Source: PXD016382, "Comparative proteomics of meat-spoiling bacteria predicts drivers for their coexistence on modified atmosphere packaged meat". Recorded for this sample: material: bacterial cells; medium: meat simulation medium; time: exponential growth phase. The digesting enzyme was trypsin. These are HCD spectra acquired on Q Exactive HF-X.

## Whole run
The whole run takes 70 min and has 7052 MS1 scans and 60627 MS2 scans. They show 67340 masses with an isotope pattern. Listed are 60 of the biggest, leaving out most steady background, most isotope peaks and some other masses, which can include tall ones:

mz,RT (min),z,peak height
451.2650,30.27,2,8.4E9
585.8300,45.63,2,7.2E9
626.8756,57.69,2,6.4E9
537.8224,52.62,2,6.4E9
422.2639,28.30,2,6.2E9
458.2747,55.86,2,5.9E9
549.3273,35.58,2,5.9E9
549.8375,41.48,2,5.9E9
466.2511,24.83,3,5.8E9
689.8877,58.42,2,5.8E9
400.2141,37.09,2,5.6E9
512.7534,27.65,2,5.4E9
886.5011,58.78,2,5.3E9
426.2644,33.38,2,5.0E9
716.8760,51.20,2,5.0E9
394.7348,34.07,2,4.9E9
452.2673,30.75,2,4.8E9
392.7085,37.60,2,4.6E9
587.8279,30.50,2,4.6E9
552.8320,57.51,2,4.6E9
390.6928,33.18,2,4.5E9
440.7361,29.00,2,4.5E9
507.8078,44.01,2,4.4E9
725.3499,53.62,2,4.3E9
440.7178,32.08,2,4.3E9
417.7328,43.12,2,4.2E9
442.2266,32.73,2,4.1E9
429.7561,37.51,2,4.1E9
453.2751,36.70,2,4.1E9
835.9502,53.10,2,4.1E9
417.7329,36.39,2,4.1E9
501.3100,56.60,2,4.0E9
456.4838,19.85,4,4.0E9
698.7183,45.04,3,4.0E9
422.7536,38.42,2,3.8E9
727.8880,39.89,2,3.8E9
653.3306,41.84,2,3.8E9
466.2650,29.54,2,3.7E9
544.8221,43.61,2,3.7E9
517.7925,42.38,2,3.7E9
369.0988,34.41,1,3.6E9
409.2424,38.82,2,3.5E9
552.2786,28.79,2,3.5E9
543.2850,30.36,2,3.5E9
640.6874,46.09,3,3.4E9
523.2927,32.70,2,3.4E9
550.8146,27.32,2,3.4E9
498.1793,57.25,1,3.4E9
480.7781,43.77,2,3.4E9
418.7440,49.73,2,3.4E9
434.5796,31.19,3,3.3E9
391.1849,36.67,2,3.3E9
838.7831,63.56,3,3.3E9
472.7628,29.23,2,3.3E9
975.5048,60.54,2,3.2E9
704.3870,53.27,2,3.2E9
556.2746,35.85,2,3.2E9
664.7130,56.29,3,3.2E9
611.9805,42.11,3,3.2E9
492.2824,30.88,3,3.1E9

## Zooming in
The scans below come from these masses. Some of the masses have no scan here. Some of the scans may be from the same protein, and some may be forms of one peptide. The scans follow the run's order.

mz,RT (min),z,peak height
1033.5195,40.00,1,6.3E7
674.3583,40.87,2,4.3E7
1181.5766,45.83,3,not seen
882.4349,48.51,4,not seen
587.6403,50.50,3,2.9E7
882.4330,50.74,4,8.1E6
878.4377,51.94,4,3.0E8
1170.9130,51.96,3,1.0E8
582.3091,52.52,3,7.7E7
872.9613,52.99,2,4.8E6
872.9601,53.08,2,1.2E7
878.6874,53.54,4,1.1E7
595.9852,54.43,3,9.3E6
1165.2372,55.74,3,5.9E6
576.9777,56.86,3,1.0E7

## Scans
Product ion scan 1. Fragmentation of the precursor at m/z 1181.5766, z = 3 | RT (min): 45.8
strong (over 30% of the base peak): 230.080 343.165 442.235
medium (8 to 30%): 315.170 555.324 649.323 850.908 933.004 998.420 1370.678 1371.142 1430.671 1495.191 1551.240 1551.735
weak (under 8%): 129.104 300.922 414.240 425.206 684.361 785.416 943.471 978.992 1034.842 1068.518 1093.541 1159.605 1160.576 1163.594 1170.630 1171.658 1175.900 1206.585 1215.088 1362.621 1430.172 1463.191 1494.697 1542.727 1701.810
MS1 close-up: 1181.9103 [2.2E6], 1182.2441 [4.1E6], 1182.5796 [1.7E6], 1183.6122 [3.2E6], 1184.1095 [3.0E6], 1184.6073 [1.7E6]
ID: DNLVIETW(+15.99)QQDEVAGKPGAINHISM(+15.99)DTTNADK - 35% or anything else - 65%
Protein: VOC family protein (KII88_01870, A0AB35FXA3), if the peptide is right
Peak annotations:
| m/z | ion |
|---|---|
| 649.323 | y6 |
| 998.420 | y9 |
| 1362.621 | y12 |
| 850.908 | y16^2 |
| 943.471 | y18^2 |
| 978.992 | y19^2 |
| 1430.172 | y26^2 |
| 1494.697 | y27^2 |
| 1551.240 | y28^2 |
| 230.080 | b2 |
| 343.165 | b3 |
| 442.235 | b4 |
| 555.324 | b5 |
| 684.361 | b6 |
| 785.416 | b7 |
| 129.104 | y1-18 |
| 1370.678 | y25-18^2 |
| 1371.142 | y25-17^2 |
| 1542.727 | y28-17^2 |
| 425.206 | b4-17 |
| 315.170 | a3 |
| 414.240 | a4 |
| 1175.900 | precursor-17^3 |
| 1430.671 | y26^2 13C |
| 1495.191 | y27^2 13C |
| 1551.735 | y28^2 13C |

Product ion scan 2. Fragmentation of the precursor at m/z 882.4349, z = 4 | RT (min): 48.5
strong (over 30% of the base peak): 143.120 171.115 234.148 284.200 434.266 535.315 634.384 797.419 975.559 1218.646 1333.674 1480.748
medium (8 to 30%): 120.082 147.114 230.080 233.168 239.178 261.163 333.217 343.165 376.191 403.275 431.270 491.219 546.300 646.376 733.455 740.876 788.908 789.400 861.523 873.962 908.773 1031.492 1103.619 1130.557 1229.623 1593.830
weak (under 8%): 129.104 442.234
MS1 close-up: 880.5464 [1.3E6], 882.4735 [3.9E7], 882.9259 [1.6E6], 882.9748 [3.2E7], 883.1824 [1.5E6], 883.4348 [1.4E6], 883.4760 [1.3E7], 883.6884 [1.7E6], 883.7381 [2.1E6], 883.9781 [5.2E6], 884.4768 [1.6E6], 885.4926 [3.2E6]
ID: unassigned

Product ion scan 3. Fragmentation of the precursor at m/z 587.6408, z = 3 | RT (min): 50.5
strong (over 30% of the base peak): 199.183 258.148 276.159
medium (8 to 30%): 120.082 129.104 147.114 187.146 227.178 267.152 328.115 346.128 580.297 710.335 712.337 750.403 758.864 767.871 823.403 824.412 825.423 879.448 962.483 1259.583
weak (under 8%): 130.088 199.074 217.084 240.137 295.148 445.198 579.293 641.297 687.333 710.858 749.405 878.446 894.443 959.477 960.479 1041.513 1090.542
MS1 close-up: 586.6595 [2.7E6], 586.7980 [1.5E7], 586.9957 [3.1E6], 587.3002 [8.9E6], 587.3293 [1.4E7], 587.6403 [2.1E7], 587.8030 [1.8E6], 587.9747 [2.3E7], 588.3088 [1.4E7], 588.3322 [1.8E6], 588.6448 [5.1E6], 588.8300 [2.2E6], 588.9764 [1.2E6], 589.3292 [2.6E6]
ID: LIDTEVQHLAFW(+31.99)EK - 90%
Protein: VOC family protein (KII88_01870, A0AB35FXA3)
Peak annotations:
| m/z | ion |
|---|---|
| 147.114 | y1 |
| 276.159 | y2 |
| 641.297 | y4 |
| 712.337 | y5 |
| 825.423 | y6 |
| 962.483 | y7 |
| 1090.542 | y8 |
| 767.871 | y12^2 |
| 824.412 | y13^2 |
| 227.178 | b2 |
| 129.104 | y1-18 |
| 130.088 | y1-17 |
| 258.148 | y2-18 |
| 758.864 | y12-18^2 |
| 199.183 | a2 |
| 199.074 | internal-DT-18 |
| 217.084 | internal-DT |
| 328.115 | internal-DTE-18 |
| 346.128 | internal-DTE |
| 445.198 | internal-DTEV |
| 120.082 | imm F |

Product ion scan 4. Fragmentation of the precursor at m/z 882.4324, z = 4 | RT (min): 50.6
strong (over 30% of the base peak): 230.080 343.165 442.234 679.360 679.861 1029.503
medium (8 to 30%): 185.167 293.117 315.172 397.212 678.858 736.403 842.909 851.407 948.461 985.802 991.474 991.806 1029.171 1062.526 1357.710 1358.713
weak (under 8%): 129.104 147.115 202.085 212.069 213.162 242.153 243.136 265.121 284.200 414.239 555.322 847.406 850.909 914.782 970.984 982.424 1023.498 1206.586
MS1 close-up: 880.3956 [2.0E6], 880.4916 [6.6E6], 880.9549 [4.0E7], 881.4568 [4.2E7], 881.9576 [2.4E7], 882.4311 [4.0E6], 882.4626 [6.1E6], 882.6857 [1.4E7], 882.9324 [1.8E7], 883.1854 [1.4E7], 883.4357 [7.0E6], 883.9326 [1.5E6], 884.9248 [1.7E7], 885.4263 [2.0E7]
ID: DNLVIETWQQDEVAGKPGAINHISM(+15.99)DTTNADK - 80% or DNLVIETW(+15.99)QQDEVAGKPGAINHISMDTTNADK - 5% or anything else - 15%
The doubt is over which residue is modified.
Protein: VOC family protein (KII88_01870, A0AB35FXA3)
Peak annotations (best match):
| m/z | ion |
|---|---|
| 147.115 | y1 |
| 850.909 | y16^2 |
| 914.782 | y25^3 |
| 948.461 | y26^3 |
| 991.474 | y27^3 |
| 1029.171 | y28^3 |
| 230.080 | b2 |
| 343.165 | b3 |
| 442.234 | b4 |
| 555.322 | b5 |
| 129.104 | y1-18 |
| 212.069 | b2-18 |
| 202.085 | a2 |
| 315.172 | a3 |
| 414.239 | a4 |
| 185.167 | internal-LV-28 |
| 213.162 | internal-LV |
| 242.153 | internal-GAI |
| 243.136 | internal-IE |
| 851.407 | y16^2 13C |
| 991.806 | y27^3 13C |
| 1029.503 | y28^3 13C |

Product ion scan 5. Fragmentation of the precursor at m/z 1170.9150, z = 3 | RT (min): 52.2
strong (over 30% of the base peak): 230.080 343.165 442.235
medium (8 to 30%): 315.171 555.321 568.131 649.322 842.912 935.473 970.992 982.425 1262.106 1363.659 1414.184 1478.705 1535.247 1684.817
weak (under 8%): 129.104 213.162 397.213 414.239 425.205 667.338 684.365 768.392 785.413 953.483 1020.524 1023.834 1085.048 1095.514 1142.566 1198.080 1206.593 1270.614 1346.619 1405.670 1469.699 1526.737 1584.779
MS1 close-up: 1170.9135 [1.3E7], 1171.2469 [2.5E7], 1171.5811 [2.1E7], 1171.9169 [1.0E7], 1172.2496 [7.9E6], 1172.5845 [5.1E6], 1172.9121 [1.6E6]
ID: DNLVIETWQQDEVAGKPGAINHISMDTTNADK - 99%
Protein: VOC family protein (KII88_01870, A0AB35FXA3)
Peak annotations:
| m/z | ion |
|---|---|
| 649.322 | y6 |
| 982.425 | y9 |
| 1095.514 | y10 |
| 1346.619 | y12 |
| 1684.817 | y16 |
| 842.912 | y16^2 |
| 935.473 | y18^2 |
| 970.992 | y19^2 |
| 1020.524 | y20^2 |
| 1085.048 | y21^2 |
| 1142.566 | y22^2 |
| 1206.593 | y23^2 |
| 1270.614 | y24^2 |
| 1363.659 | y25^2 |
| 1414.184 | y26^2 |
| 1478.705 | y27^2 |
| 1535.247 | y28^2 |
| 1584.779 | y29^2 |
| 230.080 | b2 |
| 343.165 | b3 |
| 442.235 | b4 |
| 555.321 | b5 |
| 684.365 | b6 |
| 785.413 | b7 |
| 129.104 | y1-18 |
| 1198.080 | y23-17^2 |
| 1262.106 | y24-17^2 |
| 1405.670 | y26-17^2 |
| 1469.699 | y27-18^2 |
| 1526.737 | y28-17^2 |
| 425.205 | b4-17 |
| 667.338 | b6-17 |
| 768.392 | b7-17 |
| 953.483 | b8-18 |
| 315.171 | a3 |
| 414.239 | a4 |
| 213.162 | internal-LV |

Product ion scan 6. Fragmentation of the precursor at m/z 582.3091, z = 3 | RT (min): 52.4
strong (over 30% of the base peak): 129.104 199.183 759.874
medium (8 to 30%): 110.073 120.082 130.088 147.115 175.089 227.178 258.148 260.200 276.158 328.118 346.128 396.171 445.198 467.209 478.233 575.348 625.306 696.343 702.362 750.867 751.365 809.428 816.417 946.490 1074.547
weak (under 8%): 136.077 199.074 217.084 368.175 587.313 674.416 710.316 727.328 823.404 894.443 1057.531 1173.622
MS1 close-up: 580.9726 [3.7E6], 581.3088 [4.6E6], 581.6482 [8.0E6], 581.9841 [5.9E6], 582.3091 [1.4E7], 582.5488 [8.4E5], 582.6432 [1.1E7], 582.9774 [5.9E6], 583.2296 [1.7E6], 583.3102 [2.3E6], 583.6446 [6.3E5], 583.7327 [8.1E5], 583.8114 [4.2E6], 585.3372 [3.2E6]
Compared with scan 3, this peptide measures about 16.00 Da lighter. Shared peaks include scan 3's b2, y1 and y2. Moved by the same mass: that scan's y4 to 625.306, y5 to 696.343, y6 to 809.428, y7 to 946.490, y8 to 1074.547.
ID: LIDTEVQHLAFW(+15.99)EK - 90%
Protein: VOC family protein (KII88_01870, A0AB35FXA3)
Peak annotations:
| m/z | ion |
|---|---|
| 147.115 | y1 |
| 276.158 | y2 |
| 478.233 | y3 |
| 625.306 | y4 |
| 696.343 | y5 |
| 809.428 | y6 |
| 946.490 | y7 |
| 1074.547 | y8 |
| 1173.622 | y9 |
| 587.313 | y9^2 |
| 702.362 | y11^2 |
| 759.874 | y12^2 |
| 816.417 | y13^2 |
| 227.178 | b2 |
| 129.104 | y1-18 |
| 130.088 | y1-17 |
| 258.148 | y2-18 |
| 1057.531 | y8-17 |
| 750.867 | y12-18^2 |
| 751.365 | y12-17^2 |
| 199.183 | a2 |
| 199.074 | internal-DT-18 |
| 217.084 | internal-DT |
| 328.118 | internal-DTE-18 |
| 346.128 | internal-DTE |
| 445.198 | internal-DTEV |
| 110.073 | imm H |
| 120.082 | imm F |

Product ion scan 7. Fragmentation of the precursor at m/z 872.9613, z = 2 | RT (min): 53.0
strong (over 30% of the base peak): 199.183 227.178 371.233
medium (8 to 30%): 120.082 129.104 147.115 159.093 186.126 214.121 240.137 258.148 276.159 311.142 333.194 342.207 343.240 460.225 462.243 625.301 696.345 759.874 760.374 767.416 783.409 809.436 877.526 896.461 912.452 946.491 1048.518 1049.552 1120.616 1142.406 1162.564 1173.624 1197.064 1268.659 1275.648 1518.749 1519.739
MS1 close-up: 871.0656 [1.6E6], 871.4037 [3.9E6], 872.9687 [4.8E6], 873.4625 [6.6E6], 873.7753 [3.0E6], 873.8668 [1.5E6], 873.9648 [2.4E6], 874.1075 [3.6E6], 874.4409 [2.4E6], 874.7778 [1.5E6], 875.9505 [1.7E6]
The same neutral mass as scan 6, in a different charge state. The peaks in common include that scan's y1, y2, y4, y5, y6, y7, y9 and y12^2.
ID: LIDTEVQHLAFW(+15.99)EK - 60% or anything else - 40%
Protein: VOC family protein (KII88_01870, A0AB35FXA3), if the peptide is right
Peak annotations:
| m/z | ion |
|---|---|
| 147.115 | y1 |
| 276.159 | y2 |
| 625.301 | y4 |
| 696.345 | y5 |
| 809.436 | y6 |
| 946.491 | y7 |
| 1173.624 | y9 |
| 1518.749 | y12 |
| 759.874 | y12^2 |
| 227.178 | b2 |
| 342.207 | b3 |
| 1120.616 | b10 |
| 129.104 | y1-18 |
| 258.148 | y2-18 |
| 460.225 | y3-18 |
| 199.183 | a2 |
| 120.082 | imm F |
| 159.093 | imm W |
| 760.374 | y12^2 13C |

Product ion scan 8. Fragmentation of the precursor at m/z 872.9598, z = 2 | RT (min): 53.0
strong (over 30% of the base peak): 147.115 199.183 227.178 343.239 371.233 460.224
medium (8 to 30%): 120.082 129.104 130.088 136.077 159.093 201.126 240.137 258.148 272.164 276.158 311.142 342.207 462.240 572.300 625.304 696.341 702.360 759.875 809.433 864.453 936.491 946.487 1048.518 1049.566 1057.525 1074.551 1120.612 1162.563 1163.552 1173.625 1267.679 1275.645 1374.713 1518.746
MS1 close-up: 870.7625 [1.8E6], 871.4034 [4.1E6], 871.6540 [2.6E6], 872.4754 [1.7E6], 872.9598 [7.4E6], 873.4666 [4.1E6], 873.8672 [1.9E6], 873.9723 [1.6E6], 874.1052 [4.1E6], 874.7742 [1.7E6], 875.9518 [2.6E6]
The same neutral mass as scan 6, at another charge. Shared peaks include that scan's y4, y5, y6, y7, y8, y9, y11^2 and y12^2.
ID: LIDTEVQHLAFW(+15.99)EK - 70% or anything else - 30%
Protein: VOC family protein (KII88_01870, A0AB35FXA3), if the peptide is right
Peak annotations:
| m/z | ion |
|---|---|
| 147.115 | y1 |
| 276.158 | y2 |
| 625.304 | y4 |
| 696.341 | y5 |
| 809.433 | y6 |
| 946.487 | y7 |
| 1074.551 | y8 |
| 1173.625 | y9 |
| 702.360 | y11^2 |
| 1518.746 | y12 |
| 759.875 | y12^2 |
| 227.178 | b2 |
| 342.207 | b3 |
| 572.300 | b5 |
| 936.491 | b8 |
| 1049.566 | b9 |
| 1120.612 | b10 |
| 1267.679 | b11 |
| 129.104 | y1-18 |
| 130.088 | y1-17 |
| 258.148 | y2-18 |
| 460.224 | y3-18 |
| 1057.525 | y8-17 |
| 199.183 | a2 |
| 864.453 | precursor-17^2 |
| 120.082 | imm F |
| 159.093 | imm W |

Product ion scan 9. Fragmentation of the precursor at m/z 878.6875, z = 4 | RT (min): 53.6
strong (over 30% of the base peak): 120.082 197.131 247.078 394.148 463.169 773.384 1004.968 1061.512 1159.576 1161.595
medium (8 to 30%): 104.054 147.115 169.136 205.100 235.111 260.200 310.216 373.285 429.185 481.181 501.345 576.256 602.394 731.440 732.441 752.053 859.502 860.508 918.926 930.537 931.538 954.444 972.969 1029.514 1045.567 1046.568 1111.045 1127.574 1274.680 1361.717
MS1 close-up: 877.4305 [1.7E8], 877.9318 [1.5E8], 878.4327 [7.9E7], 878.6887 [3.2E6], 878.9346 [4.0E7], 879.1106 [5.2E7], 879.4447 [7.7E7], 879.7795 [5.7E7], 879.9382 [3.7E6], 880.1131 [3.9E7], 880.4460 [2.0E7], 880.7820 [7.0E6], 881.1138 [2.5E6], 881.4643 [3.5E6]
ID: no reliable match

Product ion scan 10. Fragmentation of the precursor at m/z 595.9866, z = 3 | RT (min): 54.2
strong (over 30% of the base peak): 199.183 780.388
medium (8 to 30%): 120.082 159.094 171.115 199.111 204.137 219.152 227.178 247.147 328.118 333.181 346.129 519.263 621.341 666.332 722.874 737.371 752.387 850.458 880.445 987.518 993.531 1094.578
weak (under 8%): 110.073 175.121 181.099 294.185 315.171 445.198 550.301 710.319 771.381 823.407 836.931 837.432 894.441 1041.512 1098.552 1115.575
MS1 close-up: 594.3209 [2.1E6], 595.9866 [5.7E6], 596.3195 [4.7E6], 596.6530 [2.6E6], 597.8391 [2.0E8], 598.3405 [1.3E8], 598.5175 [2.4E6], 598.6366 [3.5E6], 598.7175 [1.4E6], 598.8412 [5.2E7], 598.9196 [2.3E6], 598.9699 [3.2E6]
Compared with scan 3, this peptide measures about 25.04 Da heavier. Recurring here: scan 3's b2. Shifted by that mass: scan 3's y4 to 666.332, y5 to 737.371, y6 to 850.458, y7 to 987.518, y8 to 1115.575.
ID: LIDTEVQHLAFWEK(+57.02) - 75% or anything else - 25%
Protein: VOC family protein (KII88_01870, A0AB35FXA3), if the peptide is right
Peak annotations:
| m/z | ion |
|---|---|
| 204.137 | y1 |
| 333.181 | y2 |
| 519.263 | y3 |
| 666.332 | y4 |
| 737.371 | y5 |
| 850.458 | y6 |
| 987.518 | y7 |
| 1115.575 | y8 |
| 722.874 | y11^2 |
| 780.388 | y12^2 |
| 836.931 | y13^2 |
| 227.178 | b2 |
| 315.171 | y2-18 |
| 1098.552 | y8-17 |
| 771.381 | y12-18^2 |
| 199.183 | a2 |
| 328.118 | internal-DTE-18 |
| 346.129 | internal-DTE |
| 445.198 | internal-DTEV |
| 110.073 | imm H |
| 120.082 | imm F |
| 159.094 | imm W |
| 837.432 | y13^2 13C |

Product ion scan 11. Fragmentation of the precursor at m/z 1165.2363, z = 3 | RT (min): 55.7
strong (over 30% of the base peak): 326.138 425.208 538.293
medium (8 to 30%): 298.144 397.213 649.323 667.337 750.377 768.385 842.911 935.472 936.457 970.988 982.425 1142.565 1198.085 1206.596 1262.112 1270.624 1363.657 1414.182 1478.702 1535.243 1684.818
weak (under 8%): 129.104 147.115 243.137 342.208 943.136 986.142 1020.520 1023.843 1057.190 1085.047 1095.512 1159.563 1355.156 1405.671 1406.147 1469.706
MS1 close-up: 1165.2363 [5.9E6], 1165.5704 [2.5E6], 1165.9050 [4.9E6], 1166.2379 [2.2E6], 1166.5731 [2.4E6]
Compared with scan 5, this peptide measures about 17.04 Da lighter. The peaks in common include that scan's y21^2, y22^2, y23^2, y24^2, y25^2, y26^2, y27^2 and y28^2. Moved by the same mass: that scan's b3 to 326.138, b4 to 425.208, b5 to 538.293, b6 to 667.337, b7 to 768.385.
ID: DN(-17.03)LVIETWQQDEVAGKPGAINHISMDTTNADK - 70% or anything else - 30%
Protein: VOC family protein (KII88_01870, A0AB35FXA3), if the peptide is right
Peak annotations:
| m/z | ion |
|---|---|
| 147.115 | y1 |
| 649.323 | y6 |
| 982.425 | y9 |
| 1095.512 | y10 |
| 1684.818 | y16 |
| 842.911 | y16^2 |
| 935.472 | y18^2 |
| 970.988 | y19^2 |
| 1020.520 | y20^2 |
| 1085.047 | y21^2 |
| 1142.565 | y22^2 |
| 1206.596 | y23^2 |
| 1270.624 | y24^2 |
| 1363.657 | y25^2 |
| 1414.182 | y26^2 |
| 1478.702 | y27^2 |
| 1535.243 | y28^2 |
| 326.138 | b3 |
| 425.208 | b4 |
| 538.293 | b5 |
| 667.337 | b6 |
| 768.385 | b7 |
| 129.104 | y1-18 |
| 1198.085 | y23-17^2 |
| 1262.112 | y24-17^2 |
| 1355.156 | y25-17^2 |
| 1405.671 | y26-17^2 |
| 1469.706 | y27-18^2 |
| 750.377 | b7-18 |
| 936.457 | b8-18 |
| 298.144 | a3 |
| 397.213 | a4 |
| 1159.563 | precursor-17^3 |
| 243.137 | internal-IE |
| 342.208 | internal-VIE |

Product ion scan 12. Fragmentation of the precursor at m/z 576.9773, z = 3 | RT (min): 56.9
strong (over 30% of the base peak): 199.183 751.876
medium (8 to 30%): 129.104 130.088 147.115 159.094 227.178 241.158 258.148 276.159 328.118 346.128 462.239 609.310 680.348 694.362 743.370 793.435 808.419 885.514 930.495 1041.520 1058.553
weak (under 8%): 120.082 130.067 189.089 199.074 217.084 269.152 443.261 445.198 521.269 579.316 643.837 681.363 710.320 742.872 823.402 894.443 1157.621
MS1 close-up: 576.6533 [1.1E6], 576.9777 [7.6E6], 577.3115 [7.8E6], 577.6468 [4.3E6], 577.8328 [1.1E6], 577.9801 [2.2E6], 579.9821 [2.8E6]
Relative to scan 6, the neutral mass is about 16.00 Da lighter. Shared peaks include scan 6's b2, y1 and y2. Moved by the same mass: scan 6's y3 to 462.239, y4 to 609.310, y5 to 680.348, y6 to 793.435, y7 to 930.495.
ID: LIDTEVQHLAFWEK - 99%
Protein: VOC family protein (KII88_01870, A0AB35FXA3)
Peak annotations:
| m/z | ion |
|---|---|
| 147.115 | y1 |
| 276.159 | y2 |
| 462.239 | y3 |
| 609.310 | y4 |
| 680.348 | y5 |
| 793.435 | y6 |
| 930.495 | y7 |
| 1058.553 | y8 |
| 1157.621 | y9 |
| 579.316 | y9^2 |
| 643.837 | y10^2 |
| 694.362 | y11^2 |
| 751.876 | y12^2 |
| 808.419 | y13^2 |
| 227.178 | b2 |
| 129.104 | y1-18 |
| 130.088 | y1-17 |
| 258.148 | y2-18 |
| 1041.520 | y8-17 |
| 521.269 | y8-17^2 |
| 742.872 | y12-18^2 |
| 743.370 | y12-17^2 |
| 199.183 | a2 |
| 189.089 | internal-DT-28 |
| 199.074 | internal-DT-18 |
| 217.084 | internal-DT |
| 328.118 | internal-DTE-18 |
| 346.128 | internal-DTE |
| 445.198 | internal-DTEV |
| 120.082 | imm F |
| 159.094 | imm W |

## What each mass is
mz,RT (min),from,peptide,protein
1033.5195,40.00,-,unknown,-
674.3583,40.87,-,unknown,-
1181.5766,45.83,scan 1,DNLVIETW(+15.99)QQDEVAGKPGAINHISM(+15.99)DTTNADK (only a guess),"VOC family protein (A0AB35FXA3), if the peptide is right"
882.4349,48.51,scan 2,unknown,-
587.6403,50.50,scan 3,LIDTEVQHLAFW(+31.99)EK,VOC family protein (A0AB35FXA3)
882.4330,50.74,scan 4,DNLVIETWQQDEVAGKPGAINHISM(+15.99)DTTNADK (site uncertain),VOC family protein (A0AB35FXA3)
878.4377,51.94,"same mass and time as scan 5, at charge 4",DNLVIETWQQDEVAGKPGAINHISMDTTNADK,VOC family protein (A0AB35FXA3)
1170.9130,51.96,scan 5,DNLVIETWQQDEVAGKPGAINHISMDTTNADK,VOC family protein (A0AB35FXA3)
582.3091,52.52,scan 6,LIDTEVQHLAFW(+15.99)EK,VOC family protein (A0AB35FXA3)
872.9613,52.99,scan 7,LIDTEVQHLAFW(+15.99)EK (uncertain),"VOC family protein (A0AB35FXA3), if the peptide is right"
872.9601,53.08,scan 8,LIDTEVQHLAFW(+15.99)EK (uncertain),"VOC family protein (A0AB35FXA3), if the peptide is right"
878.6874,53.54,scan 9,unknown,-
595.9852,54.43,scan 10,LIDTEVQHLAFWEK(+57.02) (uncertain),"VOC family protein (A0AB35FXA3), if the peptide is right"
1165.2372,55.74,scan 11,DN(-17.03)LVIETWQQDEVAGKPGAINHISMDTTNADK (uncertain),"VOC family protein (A0AB35FXA3), if the peptide is right"
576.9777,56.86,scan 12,LIDTEVQHLAFWEK,VOC family protein (A0AB35FXA3)

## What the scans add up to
- Scans 3, 4, 5, 6 and 12: 2 peptides of VOC family protein (KII88_01870, A0AB35FXA3). These scans cover residues 49-80 and 92-105 of its 127 residues. Scans 1, 7, 8, 10 and 11 may belong here too.